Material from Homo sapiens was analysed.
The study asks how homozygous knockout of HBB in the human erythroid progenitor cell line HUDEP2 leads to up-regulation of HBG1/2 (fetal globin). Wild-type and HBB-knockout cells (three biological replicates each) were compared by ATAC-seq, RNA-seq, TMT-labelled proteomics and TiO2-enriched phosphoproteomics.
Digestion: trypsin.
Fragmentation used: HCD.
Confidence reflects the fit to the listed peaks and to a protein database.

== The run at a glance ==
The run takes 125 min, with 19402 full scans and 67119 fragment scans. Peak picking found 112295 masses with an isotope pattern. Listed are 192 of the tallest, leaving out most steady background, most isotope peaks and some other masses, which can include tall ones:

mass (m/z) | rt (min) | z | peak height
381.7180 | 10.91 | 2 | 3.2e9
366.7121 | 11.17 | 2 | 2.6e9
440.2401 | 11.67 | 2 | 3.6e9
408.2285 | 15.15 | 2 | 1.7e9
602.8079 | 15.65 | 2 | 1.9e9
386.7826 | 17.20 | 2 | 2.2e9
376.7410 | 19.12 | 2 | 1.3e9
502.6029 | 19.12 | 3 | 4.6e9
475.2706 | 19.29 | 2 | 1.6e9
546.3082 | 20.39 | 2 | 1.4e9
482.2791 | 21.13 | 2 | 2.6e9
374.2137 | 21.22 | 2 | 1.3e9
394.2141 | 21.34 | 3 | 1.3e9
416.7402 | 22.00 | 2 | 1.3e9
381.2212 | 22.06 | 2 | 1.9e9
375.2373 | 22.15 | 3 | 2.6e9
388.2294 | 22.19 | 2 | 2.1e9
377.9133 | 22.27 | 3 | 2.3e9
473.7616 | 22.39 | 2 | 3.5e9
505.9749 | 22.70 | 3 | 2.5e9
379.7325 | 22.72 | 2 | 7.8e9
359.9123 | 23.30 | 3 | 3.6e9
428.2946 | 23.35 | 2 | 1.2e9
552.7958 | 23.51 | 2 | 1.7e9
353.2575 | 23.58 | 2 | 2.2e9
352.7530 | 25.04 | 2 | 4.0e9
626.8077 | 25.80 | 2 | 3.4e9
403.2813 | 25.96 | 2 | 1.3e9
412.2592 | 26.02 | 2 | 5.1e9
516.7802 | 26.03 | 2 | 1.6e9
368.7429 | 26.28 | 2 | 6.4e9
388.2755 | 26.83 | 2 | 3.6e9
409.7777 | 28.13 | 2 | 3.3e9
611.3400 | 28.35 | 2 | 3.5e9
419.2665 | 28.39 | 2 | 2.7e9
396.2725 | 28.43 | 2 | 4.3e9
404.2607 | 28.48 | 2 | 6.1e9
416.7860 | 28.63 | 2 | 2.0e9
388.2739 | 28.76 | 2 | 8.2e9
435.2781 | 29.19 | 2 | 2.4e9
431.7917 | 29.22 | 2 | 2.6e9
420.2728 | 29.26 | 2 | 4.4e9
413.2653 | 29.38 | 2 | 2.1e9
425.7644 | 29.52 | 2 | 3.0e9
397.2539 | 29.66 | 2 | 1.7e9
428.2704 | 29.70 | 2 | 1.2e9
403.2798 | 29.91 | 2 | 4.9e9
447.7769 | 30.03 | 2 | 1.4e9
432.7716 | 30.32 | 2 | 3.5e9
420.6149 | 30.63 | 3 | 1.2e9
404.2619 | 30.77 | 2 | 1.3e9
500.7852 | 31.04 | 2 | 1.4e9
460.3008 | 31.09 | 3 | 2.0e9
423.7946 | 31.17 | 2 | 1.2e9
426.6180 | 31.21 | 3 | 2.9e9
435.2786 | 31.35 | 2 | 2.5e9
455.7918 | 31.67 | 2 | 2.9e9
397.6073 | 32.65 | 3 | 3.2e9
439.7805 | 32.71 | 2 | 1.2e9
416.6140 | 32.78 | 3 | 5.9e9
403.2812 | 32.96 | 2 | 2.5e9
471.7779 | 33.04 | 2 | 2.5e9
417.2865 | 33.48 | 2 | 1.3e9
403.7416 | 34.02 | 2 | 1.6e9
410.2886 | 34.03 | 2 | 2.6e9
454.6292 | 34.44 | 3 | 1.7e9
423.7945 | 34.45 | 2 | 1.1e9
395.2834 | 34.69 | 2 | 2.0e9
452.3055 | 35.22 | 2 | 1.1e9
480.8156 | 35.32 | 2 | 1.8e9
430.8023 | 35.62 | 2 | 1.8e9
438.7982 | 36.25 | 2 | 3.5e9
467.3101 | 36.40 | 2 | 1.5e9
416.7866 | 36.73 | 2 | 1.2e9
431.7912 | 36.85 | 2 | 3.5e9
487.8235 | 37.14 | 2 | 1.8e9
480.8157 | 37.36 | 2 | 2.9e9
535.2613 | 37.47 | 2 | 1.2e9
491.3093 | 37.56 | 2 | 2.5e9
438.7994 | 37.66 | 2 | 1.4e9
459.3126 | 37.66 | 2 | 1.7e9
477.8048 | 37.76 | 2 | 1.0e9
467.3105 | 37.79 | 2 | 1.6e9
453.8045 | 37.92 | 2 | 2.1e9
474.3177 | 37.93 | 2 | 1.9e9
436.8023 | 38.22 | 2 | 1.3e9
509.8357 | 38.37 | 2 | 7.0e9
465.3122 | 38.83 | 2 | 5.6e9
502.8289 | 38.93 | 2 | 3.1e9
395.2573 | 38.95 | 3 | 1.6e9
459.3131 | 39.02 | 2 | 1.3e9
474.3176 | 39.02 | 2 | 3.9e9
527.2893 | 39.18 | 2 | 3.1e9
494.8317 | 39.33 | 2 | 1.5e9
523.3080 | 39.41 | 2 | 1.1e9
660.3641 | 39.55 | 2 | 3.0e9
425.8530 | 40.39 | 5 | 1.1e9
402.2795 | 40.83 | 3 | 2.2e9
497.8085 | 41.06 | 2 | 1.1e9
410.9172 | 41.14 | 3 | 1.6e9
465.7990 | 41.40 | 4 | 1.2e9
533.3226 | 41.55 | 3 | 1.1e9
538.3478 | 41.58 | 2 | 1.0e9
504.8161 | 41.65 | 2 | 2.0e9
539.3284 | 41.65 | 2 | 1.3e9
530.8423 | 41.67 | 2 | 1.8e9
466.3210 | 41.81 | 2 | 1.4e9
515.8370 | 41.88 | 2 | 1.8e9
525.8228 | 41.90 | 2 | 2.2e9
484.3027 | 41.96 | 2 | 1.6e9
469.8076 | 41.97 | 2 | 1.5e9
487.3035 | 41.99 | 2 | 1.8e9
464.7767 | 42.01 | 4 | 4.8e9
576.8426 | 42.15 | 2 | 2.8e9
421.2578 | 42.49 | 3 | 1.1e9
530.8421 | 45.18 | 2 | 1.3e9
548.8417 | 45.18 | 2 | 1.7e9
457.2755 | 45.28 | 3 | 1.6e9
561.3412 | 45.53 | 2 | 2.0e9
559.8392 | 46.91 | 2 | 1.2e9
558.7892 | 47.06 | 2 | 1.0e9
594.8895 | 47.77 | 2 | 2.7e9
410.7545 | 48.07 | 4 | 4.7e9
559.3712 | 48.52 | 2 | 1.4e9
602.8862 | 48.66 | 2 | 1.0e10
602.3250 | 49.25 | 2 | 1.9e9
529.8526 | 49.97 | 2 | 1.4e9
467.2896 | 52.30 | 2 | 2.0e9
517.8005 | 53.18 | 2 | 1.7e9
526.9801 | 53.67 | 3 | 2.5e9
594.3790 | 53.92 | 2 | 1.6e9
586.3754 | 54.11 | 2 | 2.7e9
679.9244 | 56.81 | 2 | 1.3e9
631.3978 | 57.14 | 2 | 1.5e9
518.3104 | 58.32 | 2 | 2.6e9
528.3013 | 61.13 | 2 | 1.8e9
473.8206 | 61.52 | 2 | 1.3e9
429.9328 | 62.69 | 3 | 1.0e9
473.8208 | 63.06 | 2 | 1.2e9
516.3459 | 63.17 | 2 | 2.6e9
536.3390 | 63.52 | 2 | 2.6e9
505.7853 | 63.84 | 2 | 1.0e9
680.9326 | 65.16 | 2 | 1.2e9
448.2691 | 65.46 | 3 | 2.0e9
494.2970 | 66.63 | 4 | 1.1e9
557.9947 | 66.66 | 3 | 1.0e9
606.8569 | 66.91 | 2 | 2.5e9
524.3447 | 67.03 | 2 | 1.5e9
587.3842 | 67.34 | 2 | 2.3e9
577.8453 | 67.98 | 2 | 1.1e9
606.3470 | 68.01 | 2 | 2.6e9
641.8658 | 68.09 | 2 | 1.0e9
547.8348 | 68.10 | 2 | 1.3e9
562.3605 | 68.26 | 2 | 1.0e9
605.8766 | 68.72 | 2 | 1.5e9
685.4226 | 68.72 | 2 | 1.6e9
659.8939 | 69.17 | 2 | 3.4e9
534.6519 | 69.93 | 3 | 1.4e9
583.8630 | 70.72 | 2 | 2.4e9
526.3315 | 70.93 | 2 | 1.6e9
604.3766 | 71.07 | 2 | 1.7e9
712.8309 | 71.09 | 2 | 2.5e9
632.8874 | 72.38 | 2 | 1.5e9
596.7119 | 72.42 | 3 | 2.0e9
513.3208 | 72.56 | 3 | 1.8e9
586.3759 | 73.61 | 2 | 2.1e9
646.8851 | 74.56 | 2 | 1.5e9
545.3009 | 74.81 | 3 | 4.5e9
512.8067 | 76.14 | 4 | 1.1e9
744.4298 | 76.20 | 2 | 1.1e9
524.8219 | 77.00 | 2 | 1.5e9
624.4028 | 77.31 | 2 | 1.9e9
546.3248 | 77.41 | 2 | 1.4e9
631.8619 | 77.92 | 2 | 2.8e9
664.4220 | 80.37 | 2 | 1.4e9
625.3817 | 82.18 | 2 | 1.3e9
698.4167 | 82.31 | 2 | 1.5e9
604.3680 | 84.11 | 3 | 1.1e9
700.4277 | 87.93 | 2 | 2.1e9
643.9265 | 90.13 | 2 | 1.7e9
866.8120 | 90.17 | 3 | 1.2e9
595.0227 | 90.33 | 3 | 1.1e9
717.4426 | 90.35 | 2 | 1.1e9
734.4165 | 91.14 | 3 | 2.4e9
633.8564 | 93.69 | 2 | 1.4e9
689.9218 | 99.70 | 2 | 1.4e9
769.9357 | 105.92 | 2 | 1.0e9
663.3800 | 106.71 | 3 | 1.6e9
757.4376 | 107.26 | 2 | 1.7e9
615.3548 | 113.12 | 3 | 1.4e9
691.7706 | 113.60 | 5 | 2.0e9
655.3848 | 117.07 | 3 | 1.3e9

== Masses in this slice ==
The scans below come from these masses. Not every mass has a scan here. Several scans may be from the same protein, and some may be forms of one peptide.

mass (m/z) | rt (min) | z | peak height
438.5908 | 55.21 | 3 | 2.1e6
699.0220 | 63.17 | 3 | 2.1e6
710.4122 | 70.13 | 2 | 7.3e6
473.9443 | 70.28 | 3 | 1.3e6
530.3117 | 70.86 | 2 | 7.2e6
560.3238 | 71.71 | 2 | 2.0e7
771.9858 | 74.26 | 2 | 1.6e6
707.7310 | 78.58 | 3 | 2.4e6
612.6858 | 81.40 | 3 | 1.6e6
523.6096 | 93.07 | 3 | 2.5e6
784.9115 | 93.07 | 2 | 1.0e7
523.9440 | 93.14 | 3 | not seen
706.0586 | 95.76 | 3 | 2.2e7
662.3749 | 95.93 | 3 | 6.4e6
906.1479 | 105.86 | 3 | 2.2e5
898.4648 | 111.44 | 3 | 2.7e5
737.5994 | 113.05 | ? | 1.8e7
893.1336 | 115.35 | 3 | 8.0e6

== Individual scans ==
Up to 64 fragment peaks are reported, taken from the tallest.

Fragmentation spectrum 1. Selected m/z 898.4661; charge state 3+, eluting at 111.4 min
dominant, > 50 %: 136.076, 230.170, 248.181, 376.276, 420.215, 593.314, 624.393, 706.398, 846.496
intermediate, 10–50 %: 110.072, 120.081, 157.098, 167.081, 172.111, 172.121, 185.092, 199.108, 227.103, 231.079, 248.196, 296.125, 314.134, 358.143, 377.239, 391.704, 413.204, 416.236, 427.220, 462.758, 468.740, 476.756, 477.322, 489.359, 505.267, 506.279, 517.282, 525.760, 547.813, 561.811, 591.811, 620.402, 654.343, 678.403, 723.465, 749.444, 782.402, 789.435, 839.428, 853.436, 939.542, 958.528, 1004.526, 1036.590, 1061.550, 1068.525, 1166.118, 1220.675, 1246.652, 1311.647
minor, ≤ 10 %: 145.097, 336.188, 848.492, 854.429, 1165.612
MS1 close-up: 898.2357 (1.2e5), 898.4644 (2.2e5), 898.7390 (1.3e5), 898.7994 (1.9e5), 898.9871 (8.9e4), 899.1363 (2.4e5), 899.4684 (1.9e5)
Ranked matches:
1. [TMT6plex]-FESIM[Oxidation]TNLEYPSPSEVFTK[TMT6plex] [high]
Protein: Centromere/kinetochore protein zw10 homolog (ZW10, O43264)
Peak identities: 376.28 (y1) | 706.40 (b4) | 230.17 (tag ion) | 624.39 (y3) | 593.31 (b3) | 136.08 (Imm-Y) | 477.32 (y2) | 1220.68 (y9) | 1036.59 (y7) | 314.13 (internal PSE) | 723.47 (y4) | 1068.53 (b7) | 853.44 (b5) | 1004.53 (b7-CH4SO) | 506.28 (b2) | 296.13 (internal PSE-H2O) | 789.44 (b5-CH4SO) | 120.08 (Imm-F) | 413.20 (internal PSEV) | 1246.65 (b9-CH4SO) | 678.40 (a4) | 939.54 (y6) | 377.24 (b1)

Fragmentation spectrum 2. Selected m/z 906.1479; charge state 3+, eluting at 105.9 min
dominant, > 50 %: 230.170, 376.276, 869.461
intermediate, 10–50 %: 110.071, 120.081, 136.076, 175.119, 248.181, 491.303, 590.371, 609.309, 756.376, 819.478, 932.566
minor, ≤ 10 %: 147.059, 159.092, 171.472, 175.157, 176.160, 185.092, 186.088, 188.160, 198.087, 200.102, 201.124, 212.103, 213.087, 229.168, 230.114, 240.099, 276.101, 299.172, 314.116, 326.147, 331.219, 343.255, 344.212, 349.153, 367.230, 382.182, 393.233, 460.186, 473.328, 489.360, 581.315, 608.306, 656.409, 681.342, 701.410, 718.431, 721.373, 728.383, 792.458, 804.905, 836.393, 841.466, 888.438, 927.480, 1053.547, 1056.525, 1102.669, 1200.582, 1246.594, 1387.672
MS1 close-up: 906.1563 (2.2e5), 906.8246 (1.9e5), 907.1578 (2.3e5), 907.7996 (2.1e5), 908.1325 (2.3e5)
Ranked matches:
1. [TMT6plex]-YSEFLPSM[Oxidation]QSAQGLITQVDK[TMT6plex] [high]
Protein: Centromere/kinetochore protein zw10 homolog (ZW10, O43264)
Peak identities: 230.17 (tag ion) | 869.46 (b5) | 376.28 (y1) | 756.38 (b4) | 819.48 (y5) | 491.30 (y2) | 609.31 (b3) | 120.08 (Imm-F) | 590.37 (y3) | 932.57 (y6) | 136.08 (Imm-Y) | 841.47 (a5) | 460.19 (internal PSM[Oxidation]Q) | 728.38 (a4) | 718.43 (y4) | 1053.55 (b7) | 186.09 (internal QG) | 393.23 (b1) | 701.41 (y4-NH3) | 1102.67 (y8) | 212.10 (internal TQ-H2O) | 185.09 (internal PS) | 581.32 (a3) | 1200.58 (b8) | 230.11 (internal TQ) | 299.17 (internal QGL) | 276.10 (internal M[Oxidation]Q) | 200.10 (internal AQ)

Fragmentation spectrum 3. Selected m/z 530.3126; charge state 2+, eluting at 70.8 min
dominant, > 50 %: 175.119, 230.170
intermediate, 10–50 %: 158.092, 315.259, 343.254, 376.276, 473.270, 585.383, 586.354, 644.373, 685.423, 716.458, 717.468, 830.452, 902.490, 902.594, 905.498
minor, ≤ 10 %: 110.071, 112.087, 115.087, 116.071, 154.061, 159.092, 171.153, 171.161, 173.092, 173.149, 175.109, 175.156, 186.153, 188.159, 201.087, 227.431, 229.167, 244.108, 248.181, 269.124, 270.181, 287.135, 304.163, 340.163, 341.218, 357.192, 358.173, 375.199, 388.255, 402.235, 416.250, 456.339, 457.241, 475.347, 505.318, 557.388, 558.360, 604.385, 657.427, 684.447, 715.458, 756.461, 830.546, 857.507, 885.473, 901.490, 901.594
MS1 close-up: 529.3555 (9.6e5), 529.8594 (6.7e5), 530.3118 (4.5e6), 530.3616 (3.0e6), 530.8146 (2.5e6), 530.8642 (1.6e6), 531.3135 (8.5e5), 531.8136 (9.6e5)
Ranked matches:
1. [TMT6plex]-WGLVAER [high]
Protein: Piezo-type mechanosensitive ion channel component 1 (PIEZO1, Q92508)
Peak identities: 230.17 (tag ion) | 175.12 (y1) | 586.35 (b3) | 685.42 (b4) | 473.27 (b2) | 644.37 (y6) | 158.09 (y1-NH3) | 558.36 (a3) | 756.46 (b5) | 112.09 (Imm-R-NH3) | 358.17 (y3-NH3) | 287.14 (y2-NH3) | 270.18 (internal GLV) | 388.26 (a1) | 159.09 (Imm-W) | 416.25 (b1) | 357.19 (y3-H2O) | 304.16 (y2) | 657.43 (a4) | 341.22 (internal GLVA) | 457.24 (y4-NH3) | 375.20 (y3)

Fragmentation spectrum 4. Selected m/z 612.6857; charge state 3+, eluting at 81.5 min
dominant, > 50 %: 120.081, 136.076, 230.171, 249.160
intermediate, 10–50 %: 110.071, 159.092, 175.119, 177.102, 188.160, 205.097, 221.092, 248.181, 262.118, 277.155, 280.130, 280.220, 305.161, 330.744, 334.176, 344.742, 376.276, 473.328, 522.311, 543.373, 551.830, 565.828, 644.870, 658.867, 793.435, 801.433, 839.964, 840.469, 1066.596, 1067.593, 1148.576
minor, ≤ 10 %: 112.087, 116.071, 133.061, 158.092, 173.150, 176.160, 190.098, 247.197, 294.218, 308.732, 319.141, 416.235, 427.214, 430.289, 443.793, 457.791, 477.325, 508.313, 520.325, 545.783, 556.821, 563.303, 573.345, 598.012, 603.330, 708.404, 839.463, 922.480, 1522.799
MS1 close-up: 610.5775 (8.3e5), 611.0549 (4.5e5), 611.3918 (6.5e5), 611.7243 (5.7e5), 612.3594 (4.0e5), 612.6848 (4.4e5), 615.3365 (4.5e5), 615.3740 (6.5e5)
Ranked matches:
1. [TMT6plex]-K[TMT6plex]TPEESWVVFR [high]
Protein: Sorting nexin-16 (SNX16, P57768)
Peak identities: 230.17 (tag ion) | 120.08 (Imm-F) | 175.12 (y1) | 565.83 (b6(2+)) | 159.09 (Imm-W) | 658.87 (b7(2+)) | 1148.58 (y9) | 793.44 (y6) | 522.31 (b5(2+)) | 305.16 (y2-NH3) | 344.74 (b2(2+)) | 158.09 (y1-NH3) | 556.82 (b6-H2O(2+)) | 457.79 (b4(2+)) | 922.48 (y7) | 112.09 (Imm-R-NH3) | 708.40 (b8(2+)) | 520.33 (y4) | 294.22 (b1(2+))

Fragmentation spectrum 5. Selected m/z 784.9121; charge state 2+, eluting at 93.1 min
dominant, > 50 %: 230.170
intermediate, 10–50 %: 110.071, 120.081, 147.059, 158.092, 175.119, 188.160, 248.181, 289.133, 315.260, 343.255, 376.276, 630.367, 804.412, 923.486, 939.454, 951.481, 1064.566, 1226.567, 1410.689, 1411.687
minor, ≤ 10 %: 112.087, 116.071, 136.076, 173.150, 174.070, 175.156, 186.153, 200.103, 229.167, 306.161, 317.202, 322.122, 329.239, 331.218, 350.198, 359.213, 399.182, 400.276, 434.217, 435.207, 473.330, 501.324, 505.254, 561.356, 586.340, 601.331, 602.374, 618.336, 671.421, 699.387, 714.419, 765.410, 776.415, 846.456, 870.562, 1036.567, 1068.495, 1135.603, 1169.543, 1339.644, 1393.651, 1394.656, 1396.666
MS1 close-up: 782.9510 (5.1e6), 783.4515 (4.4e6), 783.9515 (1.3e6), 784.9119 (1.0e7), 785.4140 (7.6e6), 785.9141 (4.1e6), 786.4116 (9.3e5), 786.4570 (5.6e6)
Ranked matches:
1. [+229.1629]-LGTEC[+71.0371]FLAQMR [fairly high]
Protein: Centromere/kinetochore protein zw10 homolog (ZW10, O43264)
Peak identities: 230.17 (tag ion) | 175.12 (y1) | 120.08 (Imm-F) | 1226.57 (y10) | 951.48 (b6) | 804.41 (b5) | 630.37 (b4) | 315.26 (a1) | 158.09 (y1-NH3) | 343.26 (b1) | 939.45 (y7) | 923.49 (a6) | 1064.57 (b7) | 289.13 (y2-NH3) | 776.42 (a5) | 1135.60 (b8) | 400.28 (b2) | 501.32 (b3) | 505.25 (y4) | 200.10 (internal AQ) | 1068.50 (y8) | 765.41 (y6) | 473.33 (a3) | 602.37 (a4) | 112.09 (Imm-R-NH3) | 618.34 (y5) | 306.16 (y2) | 435.21 (internal C[+71.0371]FL) | 434.22 (y3) | 322.12 (internal C[+71.0371]F) | 1169.54 (y9) | 1036.57 (a7)

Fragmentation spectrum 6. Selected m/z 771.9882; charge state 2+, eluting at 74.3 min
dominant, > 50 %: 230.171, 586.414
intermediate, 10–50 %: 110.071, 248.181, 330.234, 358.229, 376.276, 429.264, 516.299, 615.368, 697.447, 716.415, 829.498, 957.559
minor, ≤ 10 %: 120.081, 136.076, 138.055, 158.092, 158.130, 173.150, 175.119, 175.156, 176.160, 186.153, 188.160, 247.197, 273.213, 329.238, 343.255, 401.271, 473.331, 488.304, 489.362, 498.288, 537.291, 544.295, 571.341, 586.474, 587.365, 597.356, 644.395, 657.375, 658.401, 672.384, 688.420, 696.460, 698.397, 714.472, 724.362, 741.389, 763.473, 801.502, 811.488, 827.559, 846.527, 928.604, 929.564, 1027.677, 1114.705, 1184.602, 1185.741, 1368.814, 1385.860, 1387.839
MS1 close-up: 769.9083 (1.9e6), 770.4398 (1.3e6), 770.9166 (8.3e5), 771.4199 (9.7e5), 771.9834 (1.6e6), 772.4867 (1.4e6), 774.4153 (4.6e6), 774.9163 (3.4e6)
Ranked matches:
1. [TMT6plex]-QASVTLQPLK[TMT6plex] [high]
Protein: Ribonuclease P protein subunit p38 (RPP38, P78345)
Peak identities: 230.17 (tag ion) | 586.41 (y3) | 376.28 (y1) | 358.23 (b1) | 716.42 (b5) | 516.30 (b3) | 957.56 (b7) | 330.23 (a1) | 829.50 (b6) | 615.37 (b4) | 429.26 (b2) | 697.45 (y4-NH3) | 811.49 (b6-H2O) | 928.60 (y6) | 714.47 (y4) | 401.27 (a2) | 489.36 (y2) | 827.56 (y5) | 597.36 (b4-H2O) | 488.30 (a3) | 929.56 (a7) | 1114.71 (y8) | 696.46 (y4-H2O) | 763.47 (precursor-NH3(2+)) | 801.50 (a6) | 1185.74 (y9) | 688.42 (a5) | 498.29 (b3-H2O) | 1027.68 (y7)

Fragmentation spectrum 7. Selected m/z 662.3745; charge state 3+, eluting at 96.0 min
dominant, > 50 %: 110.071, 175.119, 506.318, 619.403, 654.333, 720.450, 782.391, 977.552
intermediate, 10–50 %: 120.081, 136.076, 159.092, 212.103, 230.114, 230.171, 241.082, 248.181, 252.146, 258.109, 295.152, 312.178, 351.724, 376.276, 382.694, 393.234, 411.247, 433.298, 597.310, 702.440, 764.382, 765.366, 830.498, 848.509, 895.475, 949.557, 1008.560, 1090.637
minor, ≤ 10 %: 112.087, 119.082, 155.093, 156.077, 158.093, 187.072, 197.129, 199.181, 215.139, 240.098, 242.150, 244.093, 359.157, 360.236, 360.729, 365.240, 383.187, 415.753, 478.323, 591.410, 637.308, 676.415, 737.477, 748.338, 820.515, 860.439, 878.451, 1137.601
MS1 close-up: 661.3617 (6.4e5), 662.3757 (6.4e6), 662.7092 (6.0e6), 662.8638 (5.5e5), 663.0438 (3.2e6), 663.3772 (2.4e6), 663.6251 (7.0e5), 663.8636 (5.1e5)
Ranked matches:
1. [TMT6plex]-YLLTQELLQGGEVHR [high]
Protein: Piezo-type mechanosensitive ion channel component 1 (PIEZO1, Q92508)
Peak identities: 619.40 (b3) | 506.32 (b2) | 977.55 (b6) | 654.33 (y6) | 175.12 (y1) | 110.07 (Imm-H) | 782.39 (y7) | 720.45 (b4) | 230.17 (tag ion) | 895.48 (y8) | 848.51 (b5) | 393.23 (b1) | 702.44 (b4-H2O) | 765.37 (y7-NH3) | 295.15 (y2-NH3) | 312.18 (y2) | 411.25 (y3) | 230.11 (internal TQ) | 949.56 (a6) | 597.31 (y5) | 136.08 (Imm-Y) | 258.11 (internal QE) | 1090.64 (b7) | 830.50 (b5-H2O) | 1008.56 (y9) | 764.38 (y7-H2O) | 212.10 (internal TQ-H2O) | 382.69 (y7-H2O(2+)) | 158.09 (y1-NH3) | 383.19 (y7-NH3(2+)) | 478.32 (a2) | 820.52 (a5) | 637.31 (y6-NH3) | 215.14 (internal LT) | 365.24 (a1) | 591.41 (a3) | 240.10 (internal QE-H2O) | 197.13 (internal LT-H2O) | 244.09 (internal GGE) | 187.07 (internal GE) | 242.15 (internal LQ) | 878.45 (y8-NH3) | 359.16 (internal TQE) | 1137.60 (y10) | 112.09 (Imm-R-NH3)

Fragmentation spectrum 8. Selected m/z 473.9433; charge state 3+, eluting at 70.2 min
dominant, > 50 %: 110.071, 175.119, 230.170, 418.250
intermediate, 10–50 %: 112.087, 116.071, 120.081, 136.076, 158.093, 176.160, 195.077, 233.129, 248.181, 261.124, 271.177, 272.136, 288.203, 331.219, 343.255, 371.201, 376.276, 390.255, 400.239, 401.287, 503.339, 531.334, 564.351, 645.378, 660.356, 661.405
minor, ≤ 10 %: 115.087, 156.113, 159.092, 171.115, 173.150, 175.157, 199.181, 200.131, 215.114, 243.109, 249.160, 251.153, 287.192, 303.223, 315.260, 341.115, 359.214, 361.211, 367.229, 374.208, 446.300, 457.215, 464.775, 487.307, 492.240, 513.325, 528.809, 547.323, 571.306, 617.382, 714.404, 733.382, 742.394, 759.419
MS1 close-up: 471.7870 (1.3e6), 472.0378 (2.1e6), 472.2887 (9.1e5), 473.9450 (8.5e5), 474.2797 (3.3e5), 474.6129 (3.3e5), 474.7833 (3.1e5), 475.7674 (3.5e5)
Ranked matches:
1. [TMT6plex]-TSLNNPYIIR [high]
Protein: Ribonuclease P protein subunit p38 (RPP38, P78345)
Peak identities: 230.17 (tag ion) | 175.12 (y1) | 418.25 (b2) | 288.20 (y2) | 564.35 (y4) | 661.41 (y5) | 645.38 (b4) | 531.33 (b3) | 401.29 (y3) | 158.09 (y1-NH3) | 331.22 (b1) | 261.12 (internal PY) | 233.13 (internal PY-CO) | 271.18 (y2-NH3) | 136.08 (Imm-Y) | 503.34 (a3) | 400.24 (b2-H2O) | 112.09 (Imm-R-NH3) | 390.26 (a2) | 759.42 (b5) | 617.38 (a4) | 374.21 (internal PYI) | 547.32 (y4-NH3) | 303.22 (a1) | 742.39 (b5-NH3) | 513.33 (b3-H2O)

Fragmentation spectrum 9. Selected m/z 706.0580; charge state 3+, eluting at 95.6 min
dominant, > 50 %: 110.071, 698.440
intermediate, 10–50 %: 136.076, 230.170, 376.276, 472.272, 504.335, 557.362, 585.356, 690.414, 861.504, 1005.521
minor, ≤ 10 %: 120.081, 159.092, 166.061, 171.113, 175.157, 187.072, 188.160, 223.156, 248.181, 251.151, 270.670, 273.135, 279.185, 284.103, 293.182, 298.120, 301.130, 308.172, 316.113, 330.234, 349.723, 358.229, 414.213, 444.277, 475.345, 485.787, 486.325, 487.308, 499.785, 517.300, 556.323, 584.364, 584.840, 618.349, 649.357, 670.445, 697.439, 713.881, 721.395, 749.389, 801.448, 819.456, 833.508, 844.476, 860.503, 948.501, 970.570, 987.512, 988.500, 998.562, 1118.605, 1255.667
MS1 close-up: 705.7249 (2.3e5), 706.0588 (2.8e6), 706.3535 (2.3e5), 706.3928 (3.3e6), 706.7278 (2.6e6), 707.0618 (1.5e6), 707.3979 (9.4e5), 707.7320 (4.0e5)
Ranked matches:
1. [TMT6plex]-QNILYHLGEEWQK[TMT6plex] [high]
Protein: Centromere/kinetochore protein zw10 homolog (ZW10, O43264)
Peak identities: 110.07 (Imm-H) | 698.44 (b4) | 861.50 (b5) | 585.36 (b3) | 230.17 (tag ion) | 136.08 (Imm-Y) | 376.28 (y1) | 472.27 (b2) | 1005.52 (y6) | 504.34 (y2) | 690.41 (y3) | 557.36 (a3) | 499.79 (b6(2+)) | 833.51 (a5) | 358.23 (b1) | 1118.61 (y7) | 819.46 (y4) | 223.16 (internal HL-CO) | 159.09 (Imm-W) | 273.14 (internal YH-CO) | 487.31 (y2-NH3) | 251.15 (internal HL) | 301.13 (internal YH) | 670.45 (a4) | 948.50 (y5) | 998.56 (b6) | 584.84 (b8(2+)) | 414.21 (internal LYH) | 187.07 (internal GE) | 801.45 (y4-H2O) | 987.51 (y6-H2O) | 171.11 (internal LG) | 556.32 (b7(2+)) | 713.88 (b10(2+)) | 649.36 (b9(2+)) | 316.11 (internal GEE) | 330.23 (a1) | 444.28 (a2) | 988.50 (y6-NH3) | 970.57 (a6) | 1255.67 (y8) | 844.48 (b5-NH3) | 308.17 (internal HLG) | 486.33 (y2-H2O)

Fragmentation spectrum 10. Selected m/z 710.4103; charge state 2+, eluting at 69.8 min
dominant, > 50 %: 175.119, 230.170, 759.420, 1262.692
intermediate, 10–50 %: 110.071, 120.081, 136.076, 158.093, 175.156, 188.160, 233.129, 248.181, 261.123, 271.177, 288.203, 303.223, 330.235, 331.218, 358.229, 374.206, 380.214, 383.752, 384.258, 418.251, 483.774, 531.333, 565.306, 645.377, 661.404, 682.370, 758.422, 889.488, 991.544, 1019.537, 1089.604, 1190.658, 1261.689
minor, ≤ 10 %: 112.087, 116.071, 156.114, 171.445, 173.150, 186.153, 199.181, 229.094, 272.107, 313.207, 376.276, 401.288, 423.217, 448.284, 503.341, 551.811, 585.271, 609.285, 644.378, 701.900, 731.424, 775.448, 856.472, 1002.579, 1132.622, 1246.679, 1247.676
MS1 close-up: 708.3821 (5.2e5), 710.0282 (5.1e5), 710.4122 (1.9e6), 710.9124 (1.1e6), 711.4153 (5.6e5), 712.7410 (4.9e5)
The same neutral mass as scan 8, in a different charge state and at about the same time. The peaks in common include scan 8's b2, b3, b4, b5, y1, y2, y3 and y5.
Ranked matches:
1. [TMT6plex]-TSLNNPYIIR [high]
Protein: Ribonuclease P protein subunit p38 (RPP38, P78345)
Peak identities: 759.42 (b5) | 230.17 (tag ion) | 175.12 (y1) | 645.38 (b4) | 661.40 (y5) | 1089.60 (y9) | 233.13 (internal PY-CO) | 1019.54 (b7) | 418.25 (b2) | 136.08 (Imm-Y) | 331.22 (b1) | 531.33 (b3) | 303.22 (a1) | 261.12 (internal PY) | 889.49 (y7) | 158.09 (y1-NH3) | 374.21 (internal PYI) | 288.20 (y2) | 271.18 (y2-NH3) | 991.54 (a7) | 758.42 (y6-NH3) | 384.26 (y3-NH3) | 503.34 (a3) | 731.42 (a5) | 229.09 (internal NN) | 856.47 (b6) | 401.29 (y3) | 644.38 (y5-NH3) | 112.09 (Imm-R-NH3) | 1132.62 (b8) | 701.90 (precursor-NH3(2+)) | 1002.58 (y8) | 775.45 (y6)

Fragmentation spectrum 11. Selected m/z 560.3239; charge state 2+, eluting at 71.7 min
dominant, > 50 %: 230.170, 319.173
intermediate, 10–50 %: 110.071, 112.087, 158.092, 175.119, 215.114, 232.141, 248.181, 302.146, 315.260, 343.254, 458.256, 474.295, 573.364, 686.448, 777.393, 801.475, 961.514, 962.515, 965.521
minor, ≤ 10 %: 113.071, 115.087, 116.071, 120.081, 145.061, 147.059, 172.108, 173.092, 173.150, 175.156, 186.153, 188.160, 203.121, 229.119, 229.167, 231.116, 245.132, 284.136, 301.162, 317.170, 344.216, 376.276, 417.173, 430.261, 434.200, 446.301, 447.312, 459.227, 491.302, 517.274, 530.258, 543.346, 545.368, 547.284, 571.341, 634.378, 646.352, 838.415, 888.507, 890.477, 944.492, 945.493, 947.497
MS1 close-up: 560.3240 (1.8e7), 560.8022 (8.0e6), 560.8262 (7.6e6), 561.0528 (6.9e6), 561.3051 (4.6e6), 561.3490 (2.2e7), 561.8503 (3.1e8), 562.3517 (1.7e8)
Ranked matches:
1. [TMT6plex]-IMVLDSGR [high]
Protein: ATP-binding cassette sub-family C member 4 (ABCC4, O15439)
Peak identities: 319.17 (y3) | 230.17 (tag ion) | 474.30 (b2) | 175.12 (y1) | 573.36 (b3) | 801.48 (b5) | 158.09 (y1-NH3) | 343.25 (b1) | 315.26 (a1) | 777.39 (y7) | 232.14 (y2) | 215.11 (y2-NH3) | 112.09 (Imm-R-NH3) | 686.45 (b4) | 302.15 (y3-NH3) | 231.12 (internal MV) | 545.37 (a3) | 646.35 (y6) | 203.12 (internal MV-CO) | 434.20 (y4) | 417.17 (y4-NH3) | 547.28 (y5) | 446.30 (a2) | 530.26 (y5-NH3) | 229.12 (internal LD) | 145.06 (internal SG) | 888.51 (b6) | 301.16 (y3-H2O) | 459.23 (internal MVLD)

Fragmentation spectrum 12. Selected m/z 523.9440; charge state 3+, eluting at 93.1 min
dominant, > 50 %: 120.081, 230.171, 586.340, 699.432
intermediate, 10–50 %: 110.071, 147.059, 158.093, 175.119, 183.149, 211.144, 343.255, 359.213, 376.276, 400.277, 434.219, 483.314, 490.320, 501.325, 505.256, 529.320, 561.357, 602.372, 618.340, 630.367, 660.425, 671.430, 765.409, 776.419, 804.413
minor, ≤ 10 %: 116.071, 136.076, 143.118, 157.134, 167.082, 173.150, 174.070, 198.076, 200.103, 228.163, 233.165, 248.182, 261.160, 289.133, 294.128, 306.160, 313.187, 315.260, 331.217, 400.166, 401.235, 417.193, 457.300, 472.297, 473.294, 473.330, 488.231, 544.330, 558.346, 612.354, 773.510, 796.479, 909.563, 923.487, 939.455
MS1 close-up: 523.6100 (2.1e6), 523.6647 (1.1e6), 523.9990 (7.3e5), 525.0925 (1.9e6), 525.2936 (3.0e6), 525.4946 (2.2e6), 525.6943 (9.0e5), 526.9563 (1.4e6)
Ranked matches:
1. [+229.1629]-LGTEC[+71.0371]FLAQMR picked at isotope +1 [fairly high]
Protein: Centromere/kinetochore protein zw10 homolog (ZW10, O43264)
Peak identities: 120.08 (Imm-F) | 230.17 (tag ion) | 505.26 (y4) | 630.37 (b4) | 618.34 (y5) | 175.12 (y1) | 501.33 (b3) | 602.37 (a4) | 776.42 (a5) | 765.41 (y6) | 158.09 (y1-NH3) | 400.28 (b2) | 434.22 (y3) | 804.41 (b5) | 343.26 (b1) | 483.31 (b3-H2O) | 289.13 (y2-NH3) | 473.33 (a3) | 315.26 (a1) | 306.16 (y2) | 417.19 (y3-NH3) | 612.35 (b4-H2O) | 313.19 (internal LAQ) | 488.23 (y4-NH3) | 939.46 (y7)

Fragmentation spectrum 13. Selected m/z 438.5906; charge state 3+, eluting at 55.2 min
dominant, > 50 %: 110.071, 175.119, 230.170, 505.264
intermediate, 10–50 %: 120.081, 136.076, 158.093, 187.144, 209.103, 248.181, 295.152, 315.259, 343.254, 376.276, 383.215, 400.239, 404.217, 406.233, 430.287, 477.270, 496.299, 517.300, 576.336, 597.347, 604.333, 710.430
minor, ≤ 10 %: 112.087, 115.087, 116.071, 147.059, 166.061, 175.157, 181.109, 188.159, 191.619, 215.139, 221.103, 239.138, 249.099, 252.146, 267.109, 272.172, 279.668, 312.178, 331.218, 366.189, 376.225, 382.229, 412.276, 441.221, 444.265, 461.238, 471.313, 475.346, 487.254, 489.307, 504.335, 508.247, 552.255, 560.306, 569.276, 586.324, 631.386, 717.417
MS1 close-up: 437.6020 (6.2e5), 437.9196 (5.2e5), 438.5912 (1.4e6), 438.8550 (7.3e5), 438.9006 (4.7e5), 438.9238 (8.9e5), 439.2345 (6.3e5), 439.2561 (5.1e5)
Ranked matches:
1. [+229.1629]-C[+71.0371]TVLTIAHR [low]
2. [+229.1629]-C[+71.0371]TVITIAHR [low]
Protein: ATP-binding cassette sub-family C member 4 (ABCC4, O15439) (or a close relative)
Peak identities (first sequence): 110.07 (Imm-H) | 230.17 (tag ion) | 175.12 (y1) | 505.26 (b2) | 604.33 (b3) | 383.22 (y3) | 597.35 (y5) | 404.22 (b1) | 496.30 (y4) | 477.27 (a2) | 158.09 (y1-NH3) | 187.14 (internal LT-CO) | 209.10 (internal AH) | 576.34 (a3) | 295.15 (y2-NH3) | 710.43 (y6) | 366.19 (y3-NH3) | 312.18 (y2) | 376.23 (a1) | 717.42 (b4) | 487.25 (b2-H2O) | 112.09 (Imm-R-NH3) | 215.14 (internal LT) | 586.32 (b3-H2O) | 181.11 (internal AH-CO)

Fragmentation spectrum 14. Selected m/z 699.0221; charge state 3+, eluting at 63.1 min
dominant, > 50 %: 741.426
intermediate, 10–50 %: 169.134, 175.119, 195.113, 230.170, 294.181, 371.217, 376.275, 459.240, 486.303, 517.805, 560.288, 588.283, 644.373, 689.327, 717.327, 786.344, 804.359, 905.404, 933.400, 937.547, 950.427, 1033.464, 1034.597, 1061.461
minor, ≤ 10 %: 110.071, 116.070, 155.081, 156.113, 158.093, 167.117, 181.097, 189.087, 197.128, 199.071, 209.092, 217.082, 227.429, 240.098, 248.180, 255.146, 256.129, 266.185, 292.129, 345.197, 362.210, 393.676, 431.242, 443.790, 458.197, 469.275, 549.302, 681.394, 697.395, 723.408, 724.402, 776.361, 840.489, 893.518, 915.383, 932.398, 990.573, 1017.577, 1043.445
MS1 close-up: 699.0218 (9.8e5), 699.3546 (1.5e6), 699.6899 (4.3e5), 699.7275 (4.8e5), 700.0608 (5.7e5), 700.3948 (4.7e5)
Ranked matches:
1. [TMT6plex]-DNEESEQPPVPGTPTLR [high]
Protein: ATP-binding cassette sub-family C member 4 (ABCC4, O15439)
Peak identities: 741.43 (y7) | 937.55 (y9) | 717.33 (b4) | 588.28 (b3) | 933.40 (b6) | 1034.60 (y10) | 230.17 (tag ion) | 804.36 (b5) | 1061.46 (b7) | 175.12 (y1) | 294.18 (y5(2+)) | 786.34 (b5-H2O) | 486.30 (y4) | 905.40 (a6) | 169.13 (internal PV-CO) | 644.37 (y6) | 517.81 (y10(2+)) | 195.11 (internal PP) | 1033.46 (a7) | 689.33 (a4) | 560.29 (a3) | 459.24 (b2) | 371.22 (y7(2+)) | 724.40 (y7-NH3) | 345.20 (b1) | 199.07 (internal ES-H2O) | 840.49 (y8) | 469.28 (y9(2+)) | 915.38 (b6-H2O) | 197.13 (internal PV) | 256.13 (internal PGT) | 776.36 (a5) | 155.08 (internal PG) | 217.08 (internal ES) | 362.21 (y7-H2O(2+)) | 189.09 (internal ES-CO) | 167.12 (internal PP-CO) | 723.41 (y7-H2O) | 1017.58 (y10-NH3) | 549.30 (internal PPVPGT) | 1043.45 (b7-H2O) | 158.09 (y1-NH3) | 431.24 (a2)

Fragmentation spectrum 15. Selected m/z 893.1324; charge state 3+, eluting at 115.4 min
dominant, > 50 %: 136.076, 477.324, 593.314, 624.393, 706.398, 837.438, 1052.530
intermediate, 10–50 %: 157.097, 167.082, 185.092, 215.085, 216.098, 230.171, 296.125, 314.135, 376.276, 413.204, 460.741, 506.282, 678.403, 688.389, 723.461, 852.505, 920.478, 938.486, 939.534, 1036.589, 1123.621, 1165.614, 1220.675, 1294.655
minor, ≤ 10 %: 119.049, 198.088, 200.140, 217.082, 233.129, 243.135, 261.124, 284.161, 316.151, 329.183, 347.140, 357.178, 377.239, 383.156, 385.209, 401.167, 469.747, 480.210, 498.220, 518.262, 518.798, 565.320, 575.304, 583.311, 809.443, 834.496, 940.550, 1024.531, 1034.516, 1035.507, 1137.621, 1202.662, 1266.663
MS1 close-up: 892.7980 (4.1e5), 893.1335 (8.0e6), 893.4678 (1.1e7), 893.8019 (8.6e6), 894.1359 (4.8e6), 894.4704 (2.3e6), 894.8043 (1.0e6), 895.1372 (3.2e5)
Compared with scan 1, the neutral mass is about 16.00 Da lighter. Shared peaks include that scan's b4, y1, y2, y3, y4, y6, y7 and y9. Moved by the same mass: scan 1's b5 to 837.44, b7 to 1052.53.
Ranked matches:
1. [TMT6plex]-FESIMTNLEYPSPSEVFTK[TMT6plex] [high]
Protein: Centromere/kinetochore protein zw10 homolog (ZW10, O43264)
Peak identities: 706.40 (b4) | 624.39 (y3) | 837.44 (b5) | 1052.53 (b7) | 477.32 (y2) | 136.08 (Imm-Y) | 593.31 (b3) | 723.46 (y4) | 1220.68 (y9) | 1036.59 (y7) | 230.17 (tag ion) | 376.28 (y1) | 938.49 (b6) | 185.09 (internal PS) | 920.48 (b6-H2O) | 314.14 (internal PSE) | 1294.66 (b9) | 506.28 (b2) | 157.10 (internal PS-CO) | 678.40 (a4) | 296.13 (internal PSE-H2O) | 939.53 (y6) | 413.20 (internal PSEV) | 1165.61 (b8) | 216.10 (internal TN) | 167.08 (internal PS-H2O) | 1123.62 (y8) | 852.51 (y5) | 688.39 (b4-H2O) | 575.30 (b3-H2O) | 1034.52 (b7-H2O) | 377.24 (b1) | 1035.51 (b7-NH3) | 498.22 (internal PSPSE) | 1024.53 (a7) | 565.32 (a3) | 243.14 (internal LE) | 261.12 (internal YP) | 518.80 (y7(2+)) | 809.44 (a5) | 401.17 (internal SPSE) | 357.18 (internal NLE) | 233.13 (internal YP-CO) | 1202.66 (y9-H2O) | 329.18 (internal TNL) | 217.08 (internal ES) | 316.15 (internal SEV) | 1266.66 (a9) | 1137.62 (a8) | 198.09 (internal TN-H2O) | 347.14 (internal MTN) | 834.50 (y5-H2O)

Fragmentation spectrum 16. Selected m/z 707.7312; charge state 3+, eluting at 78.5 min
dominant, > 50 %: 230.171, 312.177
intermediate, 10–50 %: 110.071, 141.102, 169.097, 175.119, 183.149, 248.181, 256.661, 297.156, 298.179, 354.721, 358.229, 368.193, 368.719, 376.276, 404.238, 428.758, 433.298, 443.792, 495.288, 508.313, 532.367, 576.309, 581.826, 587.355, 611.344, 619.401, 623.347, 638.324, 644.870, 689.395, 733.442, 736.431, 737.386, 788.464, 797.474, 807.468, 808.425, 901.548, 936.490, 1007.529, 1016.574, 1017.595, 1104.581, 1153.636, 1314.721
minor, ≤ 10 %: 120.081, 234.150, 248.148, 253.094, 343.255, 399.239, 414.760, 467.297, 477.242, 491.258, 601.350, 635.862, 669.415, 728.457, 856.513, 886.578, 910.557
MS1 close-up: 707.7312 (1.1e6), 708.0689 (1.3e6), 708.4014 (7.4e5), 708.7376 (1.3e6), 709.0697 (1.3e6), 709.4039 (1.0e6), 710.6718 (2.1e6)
Ranked matches:
1. [TMT6plex]-QHQLAPLPAQAVFASGTR [high]
Protein: Piezo-type mechanosensitive ion channel component 1 (PIEZO1, Q92508)
Peak identities: 312.18 (b3(2+)) | 230.17 (tag ion) | 495.29 (b2) | 1104.58 (y11) | 110.07 (Imm-H) | 623.35 (b3) | 404.24 (b5(2+)) | 368.72 (b4(2+)) | 807.47 (b5) | 736.43 (b4) | 638.32 (y6) | 297.16 (internal PAQ) | 808.43 (y8) | 175.12 (y1) | 368.19 (internal PAQA) | 141.10 (internal AP-CO) | 936.49 (y9) | 358.23 (b1) | 1007.53 (y10) | 1314.72 (y13) | 169.10 (internal AP) | 120.08 (Imm-F) | 248.15 (b2(2+)) | 491.26 (y5) | 467.30 (a2)

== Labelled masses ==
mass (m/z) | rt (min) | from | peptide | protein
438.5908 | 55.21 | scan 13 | [+229.1629]-C[+71.0371]TVLTIAHR (I or L uncertain) | ABCC4 (or a close relative)
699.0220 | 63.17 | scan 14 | [TMT6plex]-DNEESEQPPVPGTPTLR | ABCC4
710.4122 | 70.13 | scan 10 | [TMT6plex]-TSLNNPYIIR | RPP38
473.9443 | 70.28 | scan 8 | [TMT6plex]-TSLNNPYIIR | RPP38
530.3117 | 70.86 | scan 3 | [TMT6plex]-WGLVAER | PIEZO1
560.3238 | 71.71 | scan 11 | [TMT6plex]-IMVLDSGR | ABCC4
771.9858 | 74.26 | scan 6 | [TMT6plex]-QASVTLQPLK[TMT6plex] | RPP38
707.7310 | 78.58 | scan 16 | [TMT6plex]-QHQLAPLPAQAVFASGTR | PIEZO1
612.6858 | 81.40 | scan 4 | [TMT6plex]-K[TMT6plex]TPEESWVVFR | SNX16
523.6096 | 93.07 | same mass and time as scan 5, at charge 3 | [+229.1629]-LGTEC[+71.0371]FLAQMR | ZW10
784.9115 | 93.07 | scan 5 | [+229.1629]-LGTEC[+71.0371]FLAQMR | ZW10
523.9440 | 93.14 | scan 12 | [+229.1629]-LGTEC[+71.0371]FLAQMR picked at isotope +1 | ZW10
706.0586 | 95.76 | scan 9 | [TMT6plex]-QNILYHLGEEWQK[TMT6plex] | ZW10
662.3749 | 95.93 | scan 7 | [TMT6plex]-YLLTQELLQGGEVHR | PIEZO1
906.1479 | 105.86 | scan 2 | [TMT6plex]-YSEFLPSM[Oxidation]QSAQGLITQVDK[TMT6plex] | ZW10
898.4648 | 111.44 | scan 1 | [TMT6plex]-FESIM[Oxidation]TNLEYPSPSEVFTK[TMT6plex] | ZW10
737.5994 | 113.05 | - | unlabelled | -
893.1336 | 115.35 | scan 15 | [TMT6plex]-FESIMTNLEYPSPSEVFTK[TMT6plex] | ZW10

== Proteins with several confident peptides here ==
- Scans 1, 2, 5, 9, 12 and 15: 4 peptides of Centromere/kinetochore protein zw10 homolog (ZW10, O43264). These scans cover residues 46-65, 171-183, 277-295 and 584-594 of its 779 residues.
- Scans 3, 7 and 16: 3 peptides of Piezo-type mechanosensitive ion channel component 1 (PIEZO1, Q92508). These scans cover residues 781-787, 955-972 and 1548-1562 of its 2521 residues.
- Scans 6, 8 and 10: 2 peptides of Ribonuclease P protein subunit p38 (RPP38, P78345). These scans cover residues 23-32 and 251-260 of its 283 residues.
- Scans 11, 13 and 14: 3 peptides of ATP-binding cassette sub-family C member 4 (ABCC4, O15439). These scans cover residues 634-650, 1226-1234 and 1244-1251 of its 1325 residues. 1 of the peptides could also come from a close relative.